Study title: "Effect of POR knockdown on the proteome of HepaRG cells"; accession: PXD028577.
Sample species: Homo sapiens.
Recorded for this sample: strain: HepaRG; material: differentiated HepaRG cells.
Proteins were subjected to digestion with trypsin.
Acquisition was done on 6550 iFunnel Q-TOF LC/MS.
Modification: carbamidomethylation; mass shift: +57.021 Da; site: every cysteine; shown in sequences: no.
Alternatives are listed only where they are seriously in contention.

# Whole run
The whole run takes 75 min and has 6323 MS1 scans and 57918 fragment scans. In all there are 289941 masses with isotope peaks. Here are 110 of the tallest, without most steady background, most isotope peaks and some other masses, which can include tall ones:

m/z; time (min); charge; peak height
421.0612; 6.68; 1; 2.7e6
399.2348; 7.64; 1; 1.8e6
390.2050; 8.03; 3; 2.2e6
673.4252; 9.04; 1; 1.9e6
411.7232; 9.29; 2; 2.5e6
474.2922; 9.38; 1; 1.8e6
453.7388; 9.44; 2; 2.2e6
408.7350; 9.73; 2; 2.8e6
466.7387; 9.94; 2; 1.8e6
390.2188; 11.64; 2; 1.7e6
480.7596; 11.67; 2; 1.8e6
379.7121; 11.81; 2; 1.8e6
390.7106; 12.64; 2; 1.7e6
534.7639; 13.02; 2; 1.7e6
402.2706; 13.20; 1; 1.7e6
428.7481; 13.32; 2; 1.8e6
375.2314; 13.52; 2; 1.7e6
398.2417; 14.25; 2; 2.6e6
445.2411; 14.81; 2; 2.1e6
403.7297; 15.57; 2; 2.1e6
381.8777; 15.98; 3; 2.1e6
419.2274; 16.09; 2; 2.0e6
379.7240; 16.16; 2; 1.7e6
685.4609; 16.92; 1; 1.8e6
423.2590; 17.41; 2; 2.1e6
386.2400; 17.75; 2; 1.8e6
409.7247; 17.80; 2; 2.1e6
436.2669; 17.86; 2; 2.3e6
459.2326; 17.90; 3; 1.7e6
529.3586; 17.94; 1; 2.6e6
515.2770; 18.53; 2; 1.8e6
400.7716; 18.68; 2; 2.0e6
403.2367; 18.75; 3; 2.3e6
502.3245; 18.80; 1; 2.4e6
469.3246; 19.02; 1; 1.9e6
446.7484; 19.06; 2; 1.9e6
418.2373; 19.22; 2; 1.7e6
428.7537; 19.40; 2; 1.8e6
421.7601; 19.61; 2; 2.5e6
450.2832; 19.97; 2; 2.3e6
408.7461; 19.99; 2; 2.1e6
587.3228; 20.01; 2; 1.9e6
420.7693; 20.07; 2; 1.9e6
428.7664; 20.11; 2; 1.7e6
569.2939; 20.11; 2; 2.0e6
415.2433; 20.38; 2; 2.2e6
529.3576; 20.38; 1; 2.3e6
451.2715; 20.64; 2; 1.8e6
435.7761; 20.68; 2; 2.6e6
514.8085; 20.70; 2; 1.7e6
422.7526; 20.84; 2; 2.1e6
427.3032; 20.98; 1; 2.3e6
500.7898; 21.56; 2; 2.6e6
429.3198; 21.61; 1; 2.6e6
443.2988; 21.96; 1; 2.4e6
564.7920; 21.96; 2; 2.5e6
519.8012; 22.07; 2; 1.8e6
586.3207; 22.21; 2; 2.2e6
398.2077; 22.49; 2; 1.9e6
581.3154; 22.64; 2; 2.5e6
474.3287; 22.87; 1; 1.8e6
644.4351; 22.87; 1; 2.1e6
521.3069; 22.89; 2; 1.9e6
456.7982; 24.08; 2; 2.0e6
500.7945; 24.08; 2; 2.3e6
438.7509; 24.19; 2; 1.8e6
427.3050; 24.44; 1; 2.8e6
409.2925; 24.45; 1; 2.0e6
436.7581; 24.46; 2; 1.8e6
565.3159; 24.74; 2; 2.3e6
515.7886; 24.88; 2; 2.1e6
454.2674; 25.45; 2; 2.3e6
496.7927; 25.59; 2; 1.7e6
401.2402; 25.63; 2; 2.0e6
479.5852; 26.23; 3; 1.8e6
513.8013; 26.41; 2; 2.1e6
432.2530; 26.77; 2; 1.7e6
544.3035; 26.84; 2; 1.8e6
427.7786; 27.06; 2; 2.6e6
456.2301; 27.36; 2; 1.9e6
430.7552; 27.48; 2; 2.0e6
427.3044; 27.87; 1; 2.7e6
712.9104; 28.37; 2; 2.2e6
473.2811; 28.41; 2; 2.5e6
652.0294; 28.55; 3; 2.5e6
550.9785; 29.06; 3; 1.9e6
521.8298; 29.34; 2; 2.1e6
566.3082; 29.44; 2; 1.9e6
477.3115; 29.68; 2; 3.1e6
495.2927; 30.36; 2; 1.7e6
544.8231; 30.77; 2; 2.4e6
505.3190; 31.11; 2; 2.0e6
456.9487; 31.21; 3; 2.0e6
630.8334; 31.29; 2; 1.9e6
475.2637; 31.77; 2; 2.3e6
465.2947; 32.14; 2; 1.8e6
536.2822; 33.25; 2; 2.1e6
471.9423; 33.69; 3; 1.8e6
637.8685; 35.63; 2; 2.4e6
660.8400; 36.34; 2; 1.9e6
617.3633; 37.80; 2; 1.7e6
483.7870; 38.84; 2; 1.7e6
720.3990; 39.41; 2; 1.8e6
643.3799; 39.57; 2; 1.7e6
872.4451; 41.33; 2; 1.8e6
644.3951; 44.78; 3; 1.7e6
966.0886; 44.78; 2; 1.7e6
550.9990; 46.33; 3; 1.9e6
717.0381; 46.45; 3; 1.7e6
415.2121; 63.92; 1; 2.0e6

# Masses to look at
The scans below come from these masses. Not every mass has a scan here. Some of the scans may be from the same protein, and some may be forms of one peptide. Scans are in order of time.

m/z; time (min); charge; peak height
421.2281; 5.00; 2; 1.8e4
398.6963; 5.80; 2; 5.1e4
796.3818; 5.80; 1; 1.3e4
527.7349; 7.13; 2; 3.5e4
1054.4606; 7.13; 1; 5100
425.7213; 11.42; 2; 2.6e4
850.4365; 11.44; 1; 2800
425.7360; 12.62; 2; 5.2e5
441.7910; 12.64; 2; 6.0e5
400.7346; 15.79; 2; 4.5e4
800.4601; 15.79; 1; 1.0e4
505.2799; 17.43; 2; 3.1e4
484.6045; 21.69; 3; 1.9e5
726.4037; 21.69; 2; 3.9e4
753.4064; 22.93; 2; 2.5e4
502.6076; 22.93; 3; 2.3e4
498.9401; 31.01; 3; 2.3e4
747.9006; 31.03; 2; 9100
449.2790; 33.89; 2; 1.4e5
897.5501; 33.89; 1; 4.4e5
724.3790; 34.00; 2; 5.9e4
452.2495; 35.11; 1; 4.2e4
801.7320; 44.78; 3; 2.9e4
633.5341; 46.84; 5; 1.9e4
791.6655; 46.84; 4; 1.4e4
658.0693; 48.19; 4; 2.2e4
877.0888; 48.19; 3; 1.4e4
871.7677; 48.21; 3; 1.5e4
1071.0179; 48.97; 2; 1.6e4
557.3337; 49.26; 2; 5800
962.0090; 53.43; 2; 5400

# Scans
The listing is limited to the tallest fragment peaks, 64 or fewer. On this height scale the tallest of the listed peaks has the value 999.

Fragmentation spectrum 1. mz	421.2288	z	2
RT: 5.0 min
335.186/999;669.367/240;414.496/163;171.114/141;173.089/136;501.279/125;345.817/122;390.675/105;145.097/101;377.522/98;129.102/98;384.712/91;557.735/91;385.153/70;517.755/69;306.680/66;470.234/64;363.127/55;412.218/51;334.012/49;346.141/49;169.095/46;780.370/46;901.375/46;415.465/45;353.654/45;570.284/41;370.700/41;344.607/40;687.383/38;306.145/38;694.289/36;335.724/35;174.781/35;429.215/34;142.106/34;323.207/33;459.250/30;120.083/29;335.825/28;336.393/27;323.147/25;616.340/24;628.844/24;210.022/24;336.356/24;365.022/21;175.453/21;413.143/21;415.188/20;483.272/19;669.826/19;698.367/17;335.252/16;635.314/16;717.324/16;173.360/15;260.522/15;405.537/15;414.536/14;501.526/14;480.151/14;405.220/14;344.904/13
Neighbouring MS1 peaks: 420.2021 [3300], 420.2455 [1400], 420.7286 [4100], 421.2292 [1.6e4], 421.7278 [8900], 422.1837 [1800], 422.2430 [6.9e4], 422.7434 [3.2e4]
Annotation: 335.186 [y6^2], 669.367 [y6], 173.089 [b2], 501.279 [y4], 145.097 [a2], 412.218 [p-H2O^2], 169.095 [int. PA], 570.284 [b6], 483.272 [y4-H2O]
Interpretation: ATPAQTPR [65%]; none of these [35%]
From: DNA replication licensing factor MCM4 (MCM4, P33991), if the peptide is right

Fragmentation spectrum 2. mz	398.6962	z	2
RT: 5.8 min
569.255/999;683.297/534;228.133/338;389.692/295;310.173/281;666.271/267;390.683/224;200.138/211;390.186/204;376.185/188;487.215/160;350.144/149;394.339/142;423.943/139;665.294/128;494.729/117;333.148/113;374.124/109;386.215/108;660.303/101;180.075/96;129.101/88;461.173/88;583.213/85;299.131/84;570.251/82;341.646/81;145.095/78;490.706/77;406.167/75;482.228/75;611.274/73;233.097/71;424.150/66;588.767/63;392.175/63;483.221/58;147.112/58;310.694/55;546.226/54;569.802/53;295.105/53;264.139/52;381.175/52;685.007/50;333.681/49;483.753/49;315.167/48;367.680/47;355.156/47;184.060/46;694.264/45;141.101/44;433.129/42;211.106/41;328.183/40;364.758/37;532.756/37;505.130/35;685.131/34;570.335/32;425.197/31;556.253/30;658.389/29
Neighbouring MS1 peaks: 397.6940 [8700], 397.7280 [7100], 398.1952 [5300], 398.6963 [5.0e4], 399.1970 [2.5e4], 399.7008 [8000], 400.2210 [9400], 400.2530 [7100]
Annotation: 569.255 [y5], 683.297 [y6], 228.133 [b2], 389.692 [p-H2O^2], 310.173 [y2], 666.271 [y6-NH3], 200.138 [a2], 390.186 [p-NH3^2], 487.215 [b5], 665.294 [y6-H2O], 333.148 [y6-H2O^2], 129.101 [y1-H2O], 482.228 [y4], 147.112 [y1], 315.167 [b3], 355.156 [b4-NH3], 211.106 [b2-NH3], 425.197 [y3]
Interpretation: LNSGDYK [99%]
From: Staphylococcal nuclease domain-containing protein 1 (SND1, Q7KZF4)

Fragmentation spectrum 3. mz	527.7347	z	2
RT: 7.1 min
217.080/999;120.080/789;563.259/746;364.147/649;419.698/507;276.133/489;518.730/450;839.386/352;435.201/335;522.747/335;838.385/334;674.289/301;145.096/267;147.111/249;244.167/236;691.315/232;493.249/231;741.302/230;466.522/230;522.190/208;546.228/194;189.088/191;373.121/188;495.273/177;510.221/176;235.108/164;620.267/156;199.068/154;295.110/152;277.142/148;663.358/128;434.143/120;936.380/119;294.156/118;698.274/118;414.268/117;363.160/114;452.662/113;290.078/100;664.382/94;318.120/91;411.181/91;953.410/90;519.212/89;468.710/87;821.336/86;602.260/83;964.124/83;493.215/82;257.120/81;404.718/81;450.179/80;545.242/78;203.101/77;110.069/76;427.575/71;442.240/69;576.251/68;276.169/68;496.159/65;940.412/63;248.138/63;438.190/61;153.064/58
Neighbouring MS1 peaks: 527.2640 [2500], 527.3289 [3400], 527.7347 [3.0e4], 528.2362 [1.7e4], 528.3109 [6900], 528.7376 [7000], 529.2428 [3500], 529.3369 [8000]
Annotation: 217.080 [b2], 120.080 [immonium F], 563.259 [y5], 364.147 [b3], 419.698 [y7^2], 276.133 [int. FQ], 518.730 [p-H2O^2], 839.386 [y7 iso1], 435.201 [y4], 838.385 [y7], 674.289 [y6-NH3], 147.111 [y1], 691.315 [y6], 546.228 [y5-NH3], 189.088 [a2], 620.267 [b5], 199.068 [b2-H2O], 936.380 [y8-NH3], 411.181 [y7-NH3^2], 953.410 [y8], 519.212 [p-NH3^2], 602.260 [b5-H2O], 248.138 [int. FQ-CO]
Interpretation: TDFQQGCAK [99%]
From: Persulfide dioxygenase ETHE1, mitochondrial (ETHE1, O95571)

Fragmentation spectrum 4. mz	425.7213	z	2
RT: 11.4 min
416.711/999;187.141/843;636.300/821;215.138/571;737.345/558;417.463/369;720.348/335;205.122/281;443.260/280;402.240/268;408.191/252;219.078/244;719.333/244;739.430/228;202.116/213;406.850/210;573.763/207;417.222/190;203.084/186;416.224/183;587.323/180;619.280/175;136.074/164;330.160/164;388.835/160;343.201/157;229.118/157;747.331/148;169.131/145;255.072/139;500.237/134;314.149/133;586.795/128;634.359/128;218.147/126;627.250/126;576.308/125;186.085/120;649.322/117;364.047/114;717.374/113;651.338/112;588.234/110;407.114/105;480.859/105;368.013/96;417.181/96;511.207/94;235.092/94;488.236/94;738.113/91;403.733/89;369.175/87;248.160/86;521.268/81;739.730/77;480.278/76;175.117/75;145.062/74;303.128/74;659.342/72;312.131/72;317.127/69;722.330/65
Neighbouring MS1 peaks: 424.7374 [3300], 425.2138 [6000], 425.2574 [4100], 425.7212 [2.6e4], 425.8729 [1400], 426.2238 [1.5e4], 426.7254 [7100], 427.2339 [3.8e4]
Annotation: 416.711 [p-H2O^2], 187.141 [a2], 636.300 [y5], 215.138 [b2], 737.345 [y6], 408.191 [y3], 719.333 [y6-H2O], 619.280 [y5-NH3], 330.160 [b3], 369.175 [y6^2], 248.160 [y2], 521.268 [y4]
Interpretation: LTDLCTK [98%]
From: LETM1 domain-containing protein 1 (LETMD1, Q6P1Q0)

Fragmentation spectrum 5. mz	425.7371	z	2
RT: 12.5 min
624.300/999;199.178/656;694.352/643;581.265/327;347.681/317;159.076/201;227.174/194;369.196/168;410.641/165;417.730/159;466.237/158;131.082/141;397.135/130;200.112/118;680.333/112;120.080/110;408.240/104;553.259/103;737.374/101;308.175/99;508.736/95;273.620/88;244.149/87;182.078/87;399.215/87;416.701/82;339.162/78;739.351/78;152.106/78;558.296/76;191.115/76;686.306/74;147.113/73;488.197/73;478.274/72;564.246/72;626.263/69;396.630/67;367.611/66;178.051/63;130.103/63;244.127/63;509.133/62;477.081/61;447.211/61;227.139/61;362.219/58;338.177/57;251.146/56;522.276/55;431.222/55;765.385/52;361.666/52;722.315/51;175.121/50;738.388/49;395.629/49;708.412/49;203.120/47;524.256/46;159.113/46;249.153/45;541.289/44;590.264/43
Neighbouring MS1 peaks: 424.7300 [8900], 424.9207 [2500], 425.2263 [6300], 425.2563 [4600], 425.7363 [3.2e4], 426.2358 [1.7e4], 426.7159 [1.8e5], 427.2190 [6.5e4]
Annotation: 624.300 [y5], 199.178 [a2], 227.174 [b2], 369.196 [y6^2], 553.259 [y4], 737.374 [y6], 147.113 [y1], 541.289 [b5]
Interpretation: LIAQDYK [45%]; LLAQDYK [45%]
These differ only by I and L, which have the same mass.
From: Golgi apparatus protein 1 (GLG1, Q92896) (or a close relative)
Probable second peptide in the scan: SALDQYR, charge 2, m/z 426.72; its peaks: 159.076 [b2], 466.237 [y3], 581.265 [y4], 694.352 [y5], 765.385 [y6]

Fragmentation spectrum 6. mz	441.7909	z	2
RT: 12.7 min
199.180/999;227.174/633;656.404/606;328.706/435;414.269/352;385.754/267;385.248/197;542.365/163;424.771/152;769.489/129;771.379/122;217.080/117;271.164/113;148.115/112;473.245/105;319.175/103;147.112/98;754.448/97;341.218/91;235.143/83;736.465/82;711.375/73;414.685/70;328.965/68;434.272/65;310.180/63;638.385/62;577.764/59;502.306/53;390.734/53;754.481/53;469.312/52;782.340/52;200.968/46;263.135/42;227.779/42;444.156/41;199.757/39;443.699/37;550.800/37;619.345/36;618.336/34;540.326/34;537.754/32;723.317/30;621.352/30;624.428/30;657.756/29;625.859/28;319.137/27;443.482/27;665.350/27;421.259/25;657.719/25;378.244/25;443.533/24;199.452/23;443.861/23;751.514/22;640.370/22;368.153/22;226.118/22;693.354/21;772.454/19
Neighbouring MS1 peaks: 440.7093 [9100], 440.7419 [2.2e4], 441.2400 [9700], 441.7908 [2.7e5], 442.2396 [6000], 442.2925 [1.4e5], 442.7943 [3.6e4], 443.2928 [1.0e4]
Annotation: 199.180 [a2], 227.174 [b2], 656.404 [y6], 328.706 [y6^2], 414.269 [y4], 385.248 [y7^2], 542.365 [y5], 769.489 [y7], 147.112 [y1], 341.218 [b3], 736.465 [b7], 469.312 [b4]
Interpretation: LLNKPGLK [50%]; ILNKPGLK [50%]
These differ only by I and L, which have the same mass.
From: Aldo-keto reductase family 1 member C1 (AKR1C1, Q04828) (or a close relative)

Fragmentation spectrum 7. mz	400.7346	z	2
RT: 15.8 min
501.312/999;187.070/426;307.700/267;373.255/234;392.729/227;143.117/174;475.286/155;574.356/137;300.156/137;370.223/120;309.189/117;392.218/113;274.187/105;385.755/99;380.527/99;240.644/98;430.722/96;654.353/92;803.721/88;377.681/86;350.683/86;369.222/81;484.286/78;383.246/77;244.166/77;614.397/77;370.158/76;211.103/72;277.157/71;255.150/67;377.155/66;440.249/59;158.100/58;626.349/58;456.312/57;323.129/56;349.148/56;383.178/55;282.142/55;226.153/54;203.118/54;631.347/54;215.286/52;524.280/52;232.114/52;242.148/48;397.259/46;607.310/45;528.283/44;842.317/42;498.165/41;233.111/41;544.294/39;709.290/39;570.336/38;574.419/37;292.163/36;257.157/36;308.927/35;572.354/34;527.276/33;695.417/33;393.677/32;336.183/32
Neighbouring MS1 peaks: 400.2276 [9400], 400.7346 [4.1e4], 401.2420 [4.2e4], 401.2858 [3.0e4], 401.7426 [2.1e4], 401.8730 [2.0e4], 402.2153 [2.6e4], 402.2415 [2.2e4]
Annotation: 501.312 [y4], 187.070 [b2], 307.700 [y5^2], 373.255 [y3], 300.156 [b3], 392.218 [p-NH3^2], 274.187 [y2], 484.286 [y4-NH3], 614.397 [y5], 626.349 [b6], 282.142 [b3-H2O], 242.148 [int. IQ], 257.157 [y2-NH3], 527.276 [b5]
Interpretation: DAIQVVR [99%]
From: Signal recognition particle subunit SRP68 (SRP68, Q9UHB9)

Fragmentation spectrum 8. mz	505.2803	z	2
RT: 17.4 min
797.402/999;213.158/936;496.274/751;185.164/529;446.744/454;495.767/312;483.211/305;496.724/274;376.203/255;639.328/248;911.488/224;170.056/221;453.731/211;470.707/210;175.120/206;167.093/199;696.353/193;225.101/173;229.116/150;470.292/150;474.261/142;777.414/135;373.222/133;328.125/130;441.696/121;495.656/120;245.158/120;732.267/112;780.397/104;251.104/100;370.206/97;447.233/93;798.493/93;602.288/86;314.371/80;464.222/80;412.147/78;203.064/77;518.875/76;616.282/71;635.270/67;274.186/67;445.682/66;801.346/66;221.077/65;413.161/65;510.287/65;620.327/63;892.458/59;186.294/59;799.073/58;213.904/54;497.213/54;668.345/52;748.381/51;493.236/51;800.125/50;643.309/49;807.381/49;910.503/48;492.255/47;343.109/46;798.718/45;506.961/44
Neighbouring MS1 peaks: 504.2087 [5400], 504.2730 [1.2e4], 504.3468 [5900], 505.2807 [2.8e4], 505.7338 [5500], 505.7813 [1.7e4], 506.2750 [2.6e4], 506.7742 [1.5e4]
Annotation: none made
Interpretation: not identified

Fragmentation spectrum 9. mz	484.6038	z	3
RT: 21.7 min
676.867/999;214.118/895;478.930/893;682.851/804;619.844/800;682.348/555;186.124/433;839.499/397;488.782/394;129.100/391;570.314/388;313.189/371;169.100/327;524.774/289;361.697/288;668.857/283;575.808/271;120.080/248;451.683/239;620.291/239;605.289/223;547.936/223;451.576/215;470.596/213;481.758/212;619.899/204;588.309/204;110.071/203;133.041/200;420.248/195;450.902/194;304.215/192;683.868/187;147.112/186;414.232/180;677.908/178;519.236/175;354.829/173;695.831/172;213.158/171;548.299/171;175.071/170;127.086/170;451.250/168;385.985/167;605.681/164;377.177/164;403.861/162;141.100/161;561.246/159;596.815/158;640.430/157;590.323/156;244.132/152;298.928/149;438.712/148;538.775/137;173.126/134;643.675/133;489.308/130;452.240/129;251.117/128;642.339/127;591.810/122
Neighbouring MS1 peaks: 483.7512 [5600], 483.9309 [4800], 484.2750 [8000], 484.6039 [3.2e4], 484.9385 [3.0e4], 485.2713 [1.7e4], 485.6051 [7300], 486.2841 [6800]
Annotation: 676.867 [y11^2], 214.118 [b2], 478.930 [p-NH3^3], 619.844 [y10^2], 186.124 [a2], 839.499 [y7], 488.782 [y8^2], 129.100 [y1-H2O], 570.314 [y9^2], 313.189 [b3], 481.758 [b8^2], 110.071 [immonium H], 420.248 [y7^2], 147.112 [y1], 596.815 [b10^2]
Interpretation: VNVYHHLVETLK [99%]
From: Glutathione hydrolase 5 proenzyme (GGT5, P36269)

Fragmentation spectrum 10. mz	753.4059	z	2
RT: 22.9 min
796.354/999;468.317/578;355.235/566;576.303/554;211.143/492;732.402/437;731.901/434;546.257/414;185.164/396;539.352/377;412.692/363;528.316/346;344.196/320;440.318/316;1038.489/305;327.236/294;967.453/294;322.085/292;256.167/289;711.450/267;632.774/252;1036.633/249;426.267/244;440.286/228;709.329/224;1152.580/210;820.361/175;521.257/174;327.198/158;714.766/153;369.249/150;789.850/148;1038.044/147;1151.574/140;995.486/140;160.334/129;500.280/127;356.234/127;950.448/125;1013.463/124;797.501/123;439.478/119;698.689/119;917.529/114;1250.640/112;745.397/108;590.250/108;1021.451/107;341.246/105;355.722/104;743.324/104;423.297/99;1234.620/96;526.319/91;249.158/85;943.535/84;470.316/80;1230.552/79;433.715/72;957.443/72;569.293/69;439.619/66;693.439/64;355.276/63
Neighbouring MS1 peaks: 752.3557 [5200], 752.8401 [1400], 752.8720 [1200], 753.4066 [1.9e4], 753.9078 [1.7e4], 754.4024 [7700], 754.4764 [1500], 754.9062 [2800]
Annotation: 796.354 [y6], 468.317 [b5], 355.235 [b4], 546.257 [y4], 539.352 [b6], 440.318 [a5], 1038.489 [y8], 327.236 [a4], 967.453 [y7], 256.167 [b3], 709.329 [y5], 1151.574 [y9], 1250.640 [y10], 1021.451 [y8-NH3]
Interpretation: GVVVLAK(+43.01)SYNEQR [90%]
From: Aldo-keto reductase family 1 member C1 (AKR1C1, Q04828) (or a close relative)

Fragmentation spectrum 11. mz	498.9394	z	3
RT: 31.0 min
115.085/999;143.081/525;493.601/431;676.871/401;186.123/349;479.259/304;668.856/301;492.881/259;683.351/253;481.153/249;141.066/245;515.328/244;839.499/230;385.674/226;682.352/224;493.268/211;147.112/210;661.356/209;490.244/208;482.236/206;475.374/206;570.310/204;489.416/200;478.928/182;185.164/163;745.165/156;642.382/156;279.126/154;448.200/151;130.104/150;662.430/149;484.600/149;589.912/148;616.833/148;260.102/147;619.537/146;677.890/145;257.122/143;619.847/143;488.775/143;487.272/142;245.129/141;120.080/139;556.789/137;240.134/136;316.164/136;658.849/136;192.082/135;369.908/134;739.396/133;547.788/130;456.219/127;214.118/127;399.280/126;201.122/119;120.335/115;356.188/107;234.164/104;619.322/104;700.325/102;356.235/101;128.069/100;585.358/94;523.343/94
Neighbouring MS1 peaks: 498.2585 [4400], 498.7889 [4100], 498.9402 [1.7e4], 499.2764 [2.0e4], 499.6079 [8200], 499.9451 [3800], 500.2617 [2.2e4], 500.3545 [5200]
Against scan 9, the neutral mass is about 43.01 Da heavier. Recurring here: scan 9's y1, y7, y8^2, y9^2, y10^2 and y11^2. Moved by the same mass: that scan's b2 to 257.122, b3 to 356.188.
Annotation: 115.085 [a1], 143.081 [b1], 676.871 [y11^2], 479.259 [int. HLVE], 839.499 [y7], 493.268 [p-NH3^3], 147.112 [y1], 570.310 [y9^2], 257.122 [b2], 619.847 [y10^2], 488.775 [y8^2], 487.272 [int. HHLV], 356.188 [b3]
Interpretation: (+43.01)-VNVYHHLVETLK [85%]; none of these [15%]
From: Glutathione hydrolase 5 proenzyme (GGT5, P36269)

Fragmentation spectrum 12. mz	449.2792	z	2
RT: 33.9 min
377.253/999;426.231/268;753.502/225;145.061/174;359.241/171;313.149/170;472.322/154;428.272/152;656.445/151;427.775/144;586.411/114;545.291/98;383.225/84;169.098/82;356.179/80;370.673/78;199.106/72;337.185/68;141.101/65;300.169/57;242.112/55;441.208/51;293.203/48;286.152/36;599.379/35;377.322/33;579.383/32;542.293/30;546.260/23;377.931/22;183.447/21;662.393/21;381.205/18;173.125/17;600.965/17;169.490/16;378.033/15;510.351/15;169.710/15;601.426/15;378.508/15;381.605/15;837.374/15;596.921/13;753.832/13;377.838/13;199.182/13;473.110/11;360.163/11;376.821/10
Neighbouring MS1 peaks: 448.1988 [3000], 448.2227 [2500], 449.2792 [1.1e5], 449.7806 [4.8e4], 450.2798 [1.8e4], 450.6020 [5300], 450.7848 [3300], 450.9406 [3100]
Annotation: 377.253 [y7^2], 426.231 [b4], 753.502 [y7], 145.061 [b1], 359.241 [y3], 313.149 [b3], 472.322 [y4], 656.445 [y6], 169.098 [int. PA], 141.101 [int. PA-CO], 242.112 [b2], 293.203 [y5^2], 579.383 [int. PALIAL]
Interpretation: (+43.01)-TPALIALR [90%]
From: Aldo-keto reductase family 1 member C1 (AKR1C1, Q04828) (or a close relative)

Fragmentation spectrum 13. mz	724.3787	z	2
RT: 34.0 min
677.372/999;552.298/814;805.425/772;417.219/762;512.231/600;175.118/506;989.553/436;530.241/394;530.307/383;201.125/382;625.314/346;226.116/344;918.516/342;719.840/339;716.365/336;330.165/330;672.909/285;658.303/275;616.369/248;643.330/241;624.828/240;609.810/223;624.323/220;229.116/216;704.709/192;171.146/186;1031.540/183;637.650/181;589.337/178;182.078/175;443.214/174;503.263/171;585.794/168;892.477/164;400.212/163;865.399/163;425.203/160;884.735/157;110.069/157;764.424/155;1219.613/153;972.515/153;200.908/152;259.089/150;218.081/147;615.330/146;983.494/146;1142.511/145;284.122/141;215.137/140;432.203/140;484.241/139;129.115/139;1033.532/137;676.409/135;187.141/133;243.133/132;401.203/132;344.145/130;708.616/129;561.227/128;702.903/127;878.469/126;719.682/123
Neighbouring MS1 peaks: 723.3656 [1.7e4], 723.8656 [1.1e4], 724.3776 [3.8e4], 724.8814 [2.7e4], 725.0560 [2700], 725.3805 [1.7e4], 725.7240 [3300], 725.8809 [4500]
Annotation: 677.372 [y5], 805.425 [y6], 417.219 [y3], 512.231 [b5-H2O], 175.118 [y1], 989.553 [y8], 530.241 [b5], 530.307 [y4], 201.125 [b2], 625.314 [b6-H2O], 918.516 [y7], 330.165 [b3], 643.330 [b6], 624.828 [y10^2 iso1], 624.323 [y10^2], 1031.540 [b9], 443.214 [int. LEEA], 503.263 [int. QFIN], 972.515 [y8-NH3], 615.330 [a6], 215.137 [int. LE-CO], 129.115 [immonium R], 243.133 [int. LE]
Interpretation: SLEEAIQFINQR [99%]
From: Aldehyde dehydrogenase, dimeric NADP-preferring (ALDH3A1, P30838)

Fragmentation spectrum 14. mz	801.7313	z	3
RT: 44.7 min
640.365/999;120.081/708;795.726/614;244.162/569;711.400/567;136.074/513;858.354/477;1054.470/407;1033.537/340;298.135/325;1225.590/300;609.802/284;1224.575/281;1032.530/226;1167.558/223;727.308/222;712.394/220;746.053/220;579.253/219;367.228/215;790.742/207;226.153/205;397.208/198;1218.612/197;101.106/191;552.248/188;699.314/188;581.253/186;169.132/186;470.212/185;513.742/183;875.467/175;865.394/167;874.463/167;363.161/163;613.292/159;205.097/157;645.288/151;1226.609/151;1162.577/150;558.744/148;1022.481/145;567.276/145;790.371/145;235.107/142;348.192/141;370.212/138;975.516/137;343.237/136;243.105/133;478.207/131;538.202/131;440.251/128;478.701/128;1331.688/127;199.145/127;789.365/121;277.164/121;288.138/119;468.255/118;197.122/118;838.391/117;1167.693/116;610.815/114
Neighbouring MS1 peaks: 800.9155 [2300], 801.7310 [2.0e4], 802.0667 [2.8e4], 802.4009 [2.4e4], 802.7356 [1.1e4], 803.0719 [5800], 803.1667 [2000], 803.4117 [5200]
Annotation: 640.365 [y6], 120.081 [immonium F], 795.726 [p-H2O^3], 244.162 [y2], 711.400 [y7], 136.074 [immonium Y], 858.354 [b7], 1054.470 [b9], 609.802 [y12-H2O^2], 1224.575 [b11], 1032.530 [y10], 1167.558 [b10], 727.308 [b6], 226.153 [y2-H2O], 397.208 [int. PAEV], 1218.612 [y12-H2O], 101.106 [immonium K], 699.314 [a6], 875.467 [y8 iso1], 874.463 [y8], 205.097 [int. GF], 1162.577 [y11-NH3], 235.107 [int. YA], 975.516 [y9], 343.237 [y3], 478.207 [b8^2], 1331.688 [y13-H2O], 838.391 [b15-NH3^2]
Interpretation: (+43.01)-LNDGHFMPVLGFGTYAPAEVPK [80%]; none of these [20%]
From: Aldo-keto reductase family 1 member C1 (AKR1C1, Q04828) (or a close relative), if the peptide is right

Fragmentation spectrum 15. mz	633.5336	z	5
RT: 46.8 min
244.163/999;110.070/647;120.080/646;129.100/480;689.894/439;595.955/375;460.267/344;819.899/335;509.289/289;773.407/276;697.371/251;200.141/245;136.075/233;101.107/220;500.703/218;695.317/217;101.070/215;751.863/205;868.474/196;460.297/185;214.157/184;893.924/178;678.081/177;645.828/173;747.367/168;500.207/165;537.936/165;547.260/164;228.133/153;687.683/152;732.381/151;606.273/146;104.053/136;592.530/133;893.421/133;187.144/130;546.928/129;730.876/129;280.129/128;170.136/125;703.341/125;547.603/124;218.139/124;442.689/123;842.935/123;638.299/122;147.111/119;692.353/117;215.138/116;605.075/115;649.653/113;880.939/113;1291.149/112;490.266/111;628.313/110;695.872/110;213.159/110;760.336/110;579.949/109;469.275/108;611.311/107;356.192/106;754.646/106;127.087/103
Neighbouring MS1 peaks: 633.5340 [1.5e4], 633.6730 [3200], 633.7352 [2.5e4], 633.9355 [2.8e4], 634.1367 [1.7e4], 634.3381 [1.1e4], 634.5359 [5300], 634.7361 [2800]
Annotation: 244.163 [y2], 110.070 [immonium H], 120.080 [immonium F], 129.100 [y1-H2O], 689.894 [y13^2], 460.267 [y13^3], 819.899 [b13^2], 509.289 [y14^3], 773.407 [y20^3], 697.371 [y6-NH3], 200.141 [a2], 136.075 [immonium Y], 101.107 [immonium K], 101.070 [immonium Q], 868.474 [y8], 893.924 [b14^2 iso1], 747.367 [b6], 228.133 [b2], 893.421 [b14^2], 147.111 [y1], 213.159 [int. VI], 469.275 [b4], 356.192 [b3]
Interpretation: NLQLDYVDLYLIHFPVSVKPGEEVIPK with a potassium ion in place of a proton (+37.956 Da); the site is not settled [40%]; none of these [60%]
From: Aldo-keto reductase family 1 member C1 (AKR1C1, Q04828) (or a close relative), if the peptide is right

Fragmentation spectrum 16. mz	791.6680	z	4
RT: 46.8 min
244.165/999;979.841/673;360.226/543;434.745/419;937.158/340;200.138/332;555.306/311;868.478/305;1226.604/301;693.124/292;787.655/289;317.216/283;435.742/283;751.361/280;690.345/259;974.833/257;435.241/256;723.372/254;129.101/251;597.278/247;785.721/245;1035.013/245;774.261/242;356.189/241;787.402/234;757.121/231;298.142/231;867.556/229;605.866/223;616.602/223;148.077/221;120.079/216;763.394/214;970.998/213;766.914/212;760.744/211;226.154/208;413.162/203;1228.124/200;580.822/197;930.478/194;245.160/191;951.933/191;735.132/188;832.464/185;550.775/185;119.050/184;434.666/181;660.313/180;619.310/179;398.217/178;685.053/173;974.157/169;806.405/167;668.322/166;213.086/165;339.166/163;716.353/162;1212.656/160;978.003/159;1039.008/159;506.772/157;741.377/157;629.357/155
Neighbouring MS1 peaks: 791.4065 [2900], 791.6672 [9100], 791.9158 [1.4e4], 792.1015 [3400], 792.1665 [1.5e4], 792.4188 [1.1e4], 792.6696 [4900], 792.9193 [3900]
Annotation: 244.165 [y2], 434.745 [y8^2], 200.138 [a2], 868.478 [y8], 787.655 [p-NH3^4 iso1], 129.101 [y1-H2O], 1035.013 [b17^2], 356.189 [b3], 787.402 [p-NH3^4], 120.079 [immonium F], 226.154 [y2-H2O], 398.217 [int. IHF], 974.157 [b25^3], 339.166 [b3-NH3]
Interpretation: NLQLDYVDLYLIHFPVSVKPGEEVIPK with a potassium ion in place of a proton (+37.956 Da) (unlocalised) [25%]; none of these [75%]
From: Aldo-keto reductase family 1 member C1 (AKR1C1, Q04828) (or a close relative), if the peptide is right

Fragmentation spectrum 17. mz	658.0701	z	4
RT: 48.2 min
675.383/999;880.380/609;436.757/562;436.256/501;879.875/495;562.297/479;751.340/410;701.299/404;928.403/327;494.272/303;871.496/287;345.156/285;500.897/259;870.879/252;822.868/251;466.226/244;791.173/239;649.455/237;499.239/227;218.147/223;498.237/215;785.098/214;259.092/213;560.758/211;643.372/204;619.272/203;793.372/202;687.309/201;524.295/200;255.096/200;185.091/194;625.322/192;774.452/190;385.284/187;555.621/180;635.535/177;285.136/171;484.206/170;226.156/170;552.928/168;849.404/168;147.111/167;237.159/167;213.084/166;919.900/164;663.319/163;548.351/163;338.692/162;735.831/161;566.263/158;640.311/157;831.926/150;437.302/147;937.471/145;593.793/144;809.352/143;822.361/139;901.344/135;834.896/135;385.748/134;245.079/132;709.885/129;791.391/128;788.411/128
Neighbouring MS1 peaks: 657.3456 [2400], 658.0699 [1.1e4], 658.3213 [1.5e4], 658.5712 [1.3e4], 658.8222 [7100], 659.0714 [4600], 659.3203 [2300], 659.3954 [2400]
Annotation: 675.383 [y6], 436.256 [y8^2], 562.297 [y5], 871.496 [y8], 345.156 [int. LCA], 218.147 [y2], 259.092 [b2], 774.452 [y7], 147.111 [y1], 831.926 [y15^2], 937.471 [y17^2], 788.411 [y14^2]
Interpretation: EEPWVDPNSPVLLEDPVLCALAK with a potassium ion in place of a proton (+37.956 Da) (unlocalised) [40%]; none of these [60%]
From: Aldo-keto reductase family 1 member C1 (AKR1C1, Q04828) (or a close relative), if the peptide is right

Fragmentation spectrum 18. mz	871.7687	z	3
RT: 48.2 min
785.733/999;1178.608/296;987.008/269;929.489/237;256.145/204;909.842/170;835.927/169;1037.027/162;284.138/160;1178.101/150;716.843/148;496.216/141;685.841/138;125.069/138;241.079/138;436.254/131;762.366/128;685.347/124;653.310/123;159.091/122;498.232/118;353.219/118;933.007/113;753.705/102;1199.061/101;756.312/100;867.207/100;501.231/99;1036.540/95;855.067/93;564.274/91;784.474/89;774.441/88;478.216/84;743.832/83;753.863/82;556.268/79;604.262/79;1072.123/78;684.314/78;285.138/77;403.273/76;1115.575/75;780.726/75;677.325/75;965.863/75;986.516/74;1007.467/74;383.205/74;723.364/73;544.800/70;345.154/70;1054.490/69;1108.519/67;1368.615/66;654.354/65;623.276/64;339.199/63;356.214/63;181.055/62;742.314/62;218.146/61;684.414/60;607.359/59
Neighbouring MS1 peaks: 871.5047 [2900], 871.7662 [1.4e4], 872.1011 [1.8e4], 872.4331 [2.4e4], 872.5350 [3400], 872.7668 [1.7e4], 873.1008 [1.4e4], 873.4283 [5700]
Annotation: 785.733 [y21^3], 1178.608 [y21^2 iso1], 987.008 [y18^2], 929.489 [y17^2], 1178.101 [y21^2], 241.079 [b2-H2O], 436.254 [y8^2], 159.091 [immonium W], 756.312 [b6], 1036.540 [y19^2], 774.441 [y7], 986.516 [y9], 623.276 [b5-H2O], 218.146 [y2]
Interpretation: EEPWVDPNSPVLLEDPVLCALAK, carrying a sodium ion in place of a proton (+21.982 Da) at an undetermined site [40%]; none of these [60%]
From: Aldo-keto reductase family 1 member C1 (AKR1C1, Q04828) (or a close relative), if the peptide is right

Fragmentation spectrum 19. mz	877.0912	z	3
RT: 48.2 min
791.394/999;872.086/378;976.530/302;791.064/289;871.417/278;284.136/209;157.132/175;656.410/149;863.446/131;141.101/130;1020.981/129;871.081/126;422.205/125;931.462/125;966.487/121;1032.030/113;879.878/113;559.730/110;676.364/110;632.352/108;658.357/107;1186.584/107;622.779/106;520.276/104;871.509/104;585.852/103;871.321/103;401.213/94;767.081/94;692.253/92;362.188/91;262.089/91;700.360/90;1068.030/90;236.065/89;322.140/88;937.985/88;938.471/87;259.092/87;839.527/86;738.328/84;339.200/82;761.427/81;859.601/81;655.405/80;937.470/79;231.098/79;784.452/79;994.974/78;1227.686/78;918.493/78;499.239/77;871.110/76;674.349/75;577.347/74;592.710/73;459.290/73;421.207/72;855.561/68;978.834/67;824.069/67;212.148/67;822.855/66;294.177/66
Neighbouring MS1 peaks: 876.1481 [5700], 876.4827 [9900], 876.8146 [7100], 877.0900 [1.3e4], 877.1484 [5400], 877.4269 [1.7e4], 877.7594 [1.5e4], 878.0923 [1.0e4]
Annotation: 791.064 [y21^3], 871.417 [p-NH3^3], 871.081 [p-H2O^3], 658.357 [y6-NH3], 871.509 [y8], 259.092 [b2], 937.470 [y17^2], 231.098 [a2], 994.974 [y18^2]
Interpretation: EEPWVDPNSPVLLEDPVLCALAK plus a potassium ion in place of a proton (+37.956 Da), site not determined [30%]; SFSASGGERQSQTRDFTGGTGSRPR [5%]; none of these [65%]
The evidence is split between these peptides.
From: Aldo-keto reductase family 1 member C1 (AKR1C1, Q04828) (or a close relative), if the peptide is right

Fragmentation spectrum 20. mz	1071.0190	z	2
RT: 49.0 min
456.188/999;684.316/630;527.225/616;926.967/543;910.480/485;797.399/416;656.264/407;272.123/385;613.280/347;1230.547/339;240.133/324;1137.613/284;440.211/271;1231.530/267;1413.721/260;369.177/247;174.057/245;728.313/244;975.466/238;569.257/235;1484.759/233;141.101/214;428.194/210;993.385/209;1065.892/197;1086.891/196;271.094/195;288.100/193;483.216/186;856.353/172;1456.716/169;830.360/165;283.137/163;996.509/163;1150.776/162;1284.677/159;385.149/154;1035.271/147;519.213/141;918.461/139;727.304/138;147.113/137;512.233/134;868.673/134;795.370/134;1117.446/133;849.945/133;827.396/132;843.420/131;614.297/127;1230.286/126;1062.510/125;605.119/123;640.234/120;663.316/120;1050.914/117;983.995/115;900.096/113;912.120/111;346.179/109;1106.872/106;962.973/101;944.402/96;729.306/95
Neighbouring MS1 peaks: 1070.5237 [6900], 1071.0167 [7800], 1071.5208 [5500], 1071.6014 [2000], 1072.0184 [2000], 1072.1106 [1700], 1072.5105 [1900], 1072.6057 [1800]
Annotation: 684.316 [y6], 926.967 [y17^2], 910.480 [y8], 797.399 [y7], 272.123 [int. AAE], 613.280 [y5], 240.133 [int. PAA], 1137.613 [y10], 440.211 [int. PAAEA], 1231.530 [b11], 1413.721 [y12], 369.177 [int. PAAE], 975.466 [y18-NH3^2], 569.257 [int. PAAEAE], 1484.759 [y13], 283.137 [int. NPA], 1284.677 [y11], 918.461 [y17-NH3^2], 147.113 [y1], 512.233 [y4], 640.234 [b6-NH3], 983.995 [y18^2]
Interpretation: (+43.01)-MNPAAEAEFNILLATDSYK [80%]; none of these [20%]
From: Nicotinamide phosphoribosyltransferase (NAMPT, P43490), if the peptide is right

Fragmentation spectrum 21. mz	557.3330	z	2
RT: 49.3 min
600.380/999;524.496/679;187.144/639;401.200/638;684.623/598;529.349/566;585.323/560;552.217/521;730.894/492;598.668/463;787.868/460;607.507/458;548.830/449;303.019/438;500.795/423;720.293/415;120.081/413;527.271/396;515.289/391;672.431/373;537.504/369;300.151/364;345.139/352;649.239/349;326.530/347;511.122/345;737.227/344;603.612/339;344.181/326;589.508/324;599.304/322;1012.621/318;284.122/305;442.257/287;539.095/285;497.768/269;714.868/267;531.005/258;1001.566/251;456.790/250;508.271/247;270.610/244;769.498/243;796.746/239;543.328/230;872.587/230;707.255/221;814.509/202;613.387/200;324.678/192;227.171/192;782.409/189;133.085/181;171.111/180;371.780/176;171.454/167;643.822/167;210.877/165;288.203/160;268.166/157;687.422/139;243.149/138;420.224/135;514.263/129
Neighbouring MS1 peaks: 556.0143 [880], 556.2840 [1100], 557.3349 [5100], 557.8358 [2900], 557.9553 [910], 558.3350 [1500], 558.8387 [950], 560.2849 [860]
Annotation: 600.380 [y5], 401.200 [b4], 529.349 [y4], 585.323 [b6], 548.830 [p-NH3^2], 500.795 [y9^2], 300.151 [b3], 344.181 [int. ETL], 814.509 [y7], 171.111 [b2], 288.203 [y2]
Interpretation: LGETLAQLIR [99%]
From: Glutathione hydrolase 5 proenzyme (GGT5, P36269)

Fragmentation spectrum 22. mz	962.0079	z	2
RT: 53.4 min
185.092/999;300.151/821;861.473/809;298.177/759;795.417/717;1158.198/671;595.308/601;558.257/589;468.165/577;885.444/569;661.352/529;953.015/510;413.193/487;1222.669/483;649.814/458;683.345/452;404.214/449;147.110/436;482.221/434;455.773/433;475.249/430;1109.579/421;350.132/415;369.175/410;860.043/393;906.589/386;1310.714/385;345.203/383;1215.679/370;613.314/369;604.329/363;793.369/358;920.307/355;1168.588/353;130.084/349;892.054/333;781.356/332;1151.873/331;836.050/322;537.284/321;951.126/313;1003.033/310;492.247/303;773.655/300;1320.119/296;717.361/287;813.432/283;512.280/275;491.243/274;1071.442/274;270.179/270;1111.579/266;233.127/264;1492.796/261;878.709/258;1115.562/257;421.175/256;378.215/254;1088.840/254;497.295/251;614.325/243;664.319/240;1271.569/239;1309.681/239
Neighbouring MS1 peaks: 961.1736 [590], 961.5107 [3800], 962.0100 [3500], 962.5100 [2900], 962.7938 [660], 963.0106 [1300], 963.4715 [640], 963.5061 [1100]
Annotation: 861.473 [y8], 661.352 [y6], 953.015 [p-H2O^2], 1222.669 [y11], 683.345 [b7-H2O], 404.214 [y3], 147.110 [y1], 1109.579 [y10], 604.329 [y5], 130.084 [y1-NH3], 491.243 [y4], 1492.796 [y14-NH3], 614.325 [b6], 1309.681 [y12]
Interpretation: (+43.01)-AALDSLSLFTSLGLSEQK [55%]; none of these [45%]
From: Glutamine--tRNA ligase (QARS1, P47897), if the peptide is right

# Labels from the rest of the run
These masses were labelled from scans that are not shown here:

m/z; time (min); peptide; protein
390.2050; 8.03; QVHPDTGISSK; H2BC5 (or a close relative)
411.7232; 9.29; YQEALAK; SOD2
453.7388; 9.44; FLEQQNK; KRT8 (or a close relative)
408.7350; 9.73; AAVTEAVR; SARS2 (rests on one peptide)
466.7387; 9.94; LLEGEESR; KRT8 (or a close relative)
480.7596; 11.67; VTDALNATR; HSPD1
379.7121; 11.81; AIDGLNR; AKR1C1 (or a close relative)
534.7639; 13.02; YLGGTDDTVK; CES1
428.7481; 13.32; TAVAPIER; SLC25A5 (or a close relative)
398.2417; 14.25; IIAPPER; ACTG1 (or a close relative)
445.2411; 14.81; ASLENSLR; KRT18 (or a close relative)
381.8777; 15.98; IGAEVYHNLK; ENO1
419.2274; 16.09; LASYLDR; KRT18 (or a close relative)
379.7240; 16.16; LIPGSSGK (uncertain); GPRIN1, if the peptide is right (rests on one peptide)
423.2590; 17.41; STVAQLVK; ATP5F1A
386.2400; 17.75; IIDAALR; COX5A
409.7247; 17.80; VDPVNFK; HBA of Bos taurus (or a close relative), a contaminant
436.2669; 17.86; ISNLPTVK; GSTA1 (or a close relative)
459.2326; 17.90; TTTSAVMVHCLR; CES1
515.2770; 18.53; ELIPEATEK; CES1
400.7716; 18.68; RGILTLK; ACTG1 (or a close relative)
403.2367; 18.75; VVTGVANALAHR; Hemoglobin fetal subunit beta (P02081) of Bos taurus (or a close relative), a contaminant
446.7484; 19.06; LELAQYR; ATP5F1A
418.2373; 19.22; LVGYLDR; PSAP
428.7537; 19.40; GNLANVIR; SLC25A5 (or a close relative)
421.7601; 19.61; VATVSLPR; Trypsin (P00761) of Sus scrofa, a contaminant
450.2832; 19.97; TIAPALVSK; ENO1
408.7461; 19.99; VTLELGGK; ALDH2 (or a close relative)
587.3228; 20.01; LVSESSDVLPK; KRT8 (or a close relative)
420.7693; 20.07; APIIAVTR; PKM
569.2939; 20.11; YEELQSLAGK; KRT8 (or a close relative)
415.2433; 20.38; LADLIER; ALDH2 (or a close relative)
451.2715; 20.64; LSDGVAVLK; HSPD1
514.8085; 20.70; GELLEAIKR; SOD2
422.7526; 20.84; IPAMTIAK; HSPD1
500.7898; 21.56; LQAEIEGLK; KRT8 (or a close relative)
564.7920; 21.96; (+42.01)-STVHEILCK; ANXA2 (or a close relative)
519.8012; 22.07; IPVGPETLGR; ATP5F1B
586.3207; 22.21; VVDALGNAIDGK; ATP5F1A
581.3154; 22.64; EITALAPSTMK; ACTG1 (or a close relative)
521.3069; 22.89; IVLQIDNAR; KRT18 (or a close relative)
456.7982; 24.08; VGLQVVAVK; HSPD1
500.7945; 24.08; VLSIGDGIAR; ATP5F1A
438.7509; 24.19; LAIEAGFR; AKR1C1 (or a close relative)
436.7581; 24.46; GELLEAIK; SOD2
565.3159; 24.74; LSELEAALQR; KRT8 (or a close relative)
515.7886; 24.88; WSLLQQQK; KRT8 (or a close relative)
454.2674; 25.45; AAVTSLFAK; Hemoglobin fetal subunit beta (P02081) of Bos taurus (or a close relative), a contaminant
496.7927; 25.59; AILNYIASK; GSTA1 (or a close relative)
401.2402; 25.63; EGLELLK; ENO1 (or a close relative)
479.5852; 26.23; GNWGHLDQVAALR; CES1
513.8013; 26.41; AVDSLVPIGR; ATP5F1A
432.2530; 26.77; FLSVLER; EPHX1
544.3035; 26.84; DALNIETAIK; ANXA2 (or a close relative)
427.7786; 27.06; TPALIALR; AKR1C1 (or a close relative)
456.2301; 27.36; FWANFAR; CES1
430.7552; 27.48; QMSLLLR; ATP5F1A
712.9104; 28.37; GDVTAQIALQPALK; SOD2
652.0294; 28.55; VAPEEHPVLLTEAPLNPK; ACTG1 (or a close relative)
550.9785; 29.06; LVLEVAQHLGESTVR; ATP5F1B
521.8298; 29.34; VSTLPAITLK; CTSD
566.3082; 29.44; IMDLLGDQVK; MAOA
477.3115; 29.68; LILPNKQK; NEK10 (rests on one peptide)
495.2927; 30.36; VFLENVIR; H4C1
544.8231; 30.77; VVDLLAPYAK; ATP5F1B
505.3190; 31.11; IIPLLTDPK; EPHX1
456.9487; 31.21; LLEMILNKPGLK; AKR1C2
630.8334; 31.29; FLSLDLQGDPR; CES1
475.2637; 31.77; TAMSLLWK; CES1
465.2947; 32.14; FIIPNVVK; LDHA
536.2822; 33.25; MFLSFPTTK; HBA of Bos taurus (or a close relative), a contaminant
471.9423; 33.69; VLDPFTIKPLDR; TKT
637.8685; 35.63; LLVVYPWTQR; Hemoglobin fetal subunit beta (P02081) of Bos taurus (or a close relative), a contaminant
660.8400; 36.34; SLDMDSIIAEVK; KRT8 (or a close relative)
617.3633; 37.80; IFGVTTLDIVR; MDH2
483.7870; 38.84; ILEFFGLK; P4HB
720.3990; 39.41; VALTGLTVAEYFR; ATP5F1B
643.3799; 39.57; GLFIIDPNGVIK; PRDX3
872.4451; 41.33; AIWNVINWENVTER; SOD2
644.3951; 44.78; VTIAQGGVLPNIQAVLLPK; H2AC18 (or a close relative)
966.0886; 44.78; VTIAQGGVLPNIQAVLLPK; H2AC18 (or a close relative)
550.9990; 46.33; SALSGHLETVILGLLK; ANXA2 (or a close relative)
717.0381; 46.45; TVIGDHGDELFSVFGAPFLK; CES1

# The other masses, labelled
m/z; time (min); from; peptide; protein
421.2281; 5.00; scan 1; ATPAQTPR (uncertain); MCM4, if the peptide is right
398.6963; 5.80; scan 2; LNSGDYK; SND1
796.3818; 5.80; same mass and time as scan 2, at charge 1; LNSGDYK; SND1
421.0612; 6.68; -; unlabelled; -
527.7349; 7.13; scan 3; TDFQQGCAK; ETHE1
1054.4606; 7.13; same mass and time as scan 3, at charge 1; TDFQQGCAK; ETHE1
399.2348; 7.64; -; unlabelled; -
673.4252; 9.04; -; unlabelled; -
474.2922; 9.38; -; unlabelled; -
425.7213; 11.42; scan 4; LTDLCTK; LETMD1
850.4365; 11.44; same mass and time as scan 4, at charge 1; LTDLCTK; LETMD1
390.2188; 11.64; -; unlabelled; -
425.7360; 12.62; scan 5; LIAQDYK (I or L uncertain); GLG1 (or a close relative)
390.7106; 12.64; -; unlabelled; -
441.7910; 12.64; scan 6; LLNKPGLK (I or L uncertain); AKR1C1 (or a close relative)
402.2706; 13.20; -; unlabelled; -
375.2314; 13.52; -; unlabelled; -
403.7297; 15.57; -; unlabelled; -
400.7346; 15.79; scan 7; DAIQVVR; SRP68
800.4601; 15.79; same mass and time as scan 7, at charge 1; DAIQVVR; SRP68
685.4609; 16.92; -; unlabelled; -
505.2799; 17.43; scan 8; unlabelled; -
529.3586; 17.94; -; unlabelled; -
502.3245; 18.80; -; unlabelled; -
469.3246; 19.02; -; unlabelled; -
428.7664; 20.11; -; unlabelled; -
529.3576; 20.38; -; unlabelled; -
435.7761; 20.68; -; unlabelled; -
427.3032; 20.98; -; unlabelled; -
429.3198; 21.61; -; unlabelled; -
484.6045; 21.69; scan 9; VNVYHHLVETLK; GGT5
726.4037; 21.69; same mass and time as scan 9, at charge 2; VNVYHHLVETLK; GGT5
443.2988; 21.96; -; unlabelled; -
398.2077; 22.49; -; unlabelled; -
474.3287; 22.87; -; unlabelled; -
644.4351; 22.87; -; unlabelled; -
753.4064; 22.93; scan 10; GVVVLAK(+43.01)SYNEQR; AKR1C1 (or a close relative)
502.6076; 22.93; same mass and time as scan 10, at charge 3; GVVVLAK(+43.01)SYNEQR; AKR1C1 (or a close relative)
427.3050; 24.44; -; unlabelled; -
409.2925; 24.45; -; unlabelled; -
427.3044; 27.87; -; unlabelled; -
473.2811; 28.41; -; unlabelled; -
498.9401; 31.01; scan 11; (+43.01)-VNVYHHLVETLK; GGT5
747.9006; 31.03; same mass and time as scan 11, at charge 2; (+43.01)-VNVYHHLVETLK; GGT5
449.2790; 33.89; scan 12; (+43.01)-TPALIALR; AKR1C1 (or a close relative)
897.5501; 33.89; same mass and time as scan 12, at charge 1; (+43.01)-TPALIALR; AKR1C1 (or a close relative)
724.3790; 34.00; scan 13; SLEEAIQFINQR; ALDH3A1
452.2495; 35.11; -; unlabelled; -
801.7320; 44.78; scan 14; (+43.01)-LNDGHFMPVLGFGTYAPAEVPK (uncertain); AKR1C1 (or a close relative), if the peptide is right
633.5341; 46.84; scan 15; NLQLDYVDLYLIHFPVSVKPGEEVIPK with a potassium ion in place of a proton (+37.956 Da) (unlocalised) (only a guess); AKR1C1 (or a close relative), if the peptide is right
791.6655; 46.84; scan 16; NLQLDYVDLYLIHFPVSVKPGEEVIPK with a potassium ion in place of a proton (+37.956 Da); the site is not settled (only a guess); AKR1C1 (or a close relative), if the peptide is right
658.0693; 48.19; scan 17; EEPWVDPNSPVLLEDPVLCALAK with a potassium ion in place of a proton (+37.956 Da); the site is not settled (only a guess); AKR1C1 (or a close relative), if the peptide is right
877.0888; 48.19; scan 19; EEPWVDPNSPVLLEDPVLCALAK plus a potassium ion in place of a proton (+37.956 Da), site not determined (only a guess); AKR1C1 (or a close relative), if the peptide is right
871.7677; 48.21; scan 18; EEPWVDPNSPVLLEDPVLCALAK + a sodium ion in place of a proton (+21.982 Da) (site open) (only a guess); AKR1C1 (or a close relative), if the peptide is right
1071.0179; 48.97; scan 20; (+43.01)-MNPAAEAEFNILLATDSYK (uncertain); NAMPT, if the peptide is right
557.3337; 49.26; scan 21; LGETLAQLIR; GGT5
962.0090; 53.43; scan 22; (+43.01)-AALDSLSLFTSLGLSEQK (uncertain); QARS1, if the peptide is right
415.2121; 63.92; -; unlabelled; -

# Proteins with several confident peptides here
- Scans 6, 10 and 12: 3 peptides of Aldo-keto reductase family 1 member C1 (AKR1C1, Q04828). These scans cover residues 176-183, 251-258 and 264-276 of its 323 residues. Each could also come from a close relative. Scans 14, 15, 16, 17, 18 and 19 may belong here too.
- Scans 9, 11 and 21: 2 peptides of Glutathione hydrolase 5 proenzyme (GGT5, P36269). These scans cover residues 316-327 and 353-362 of its 586 residues.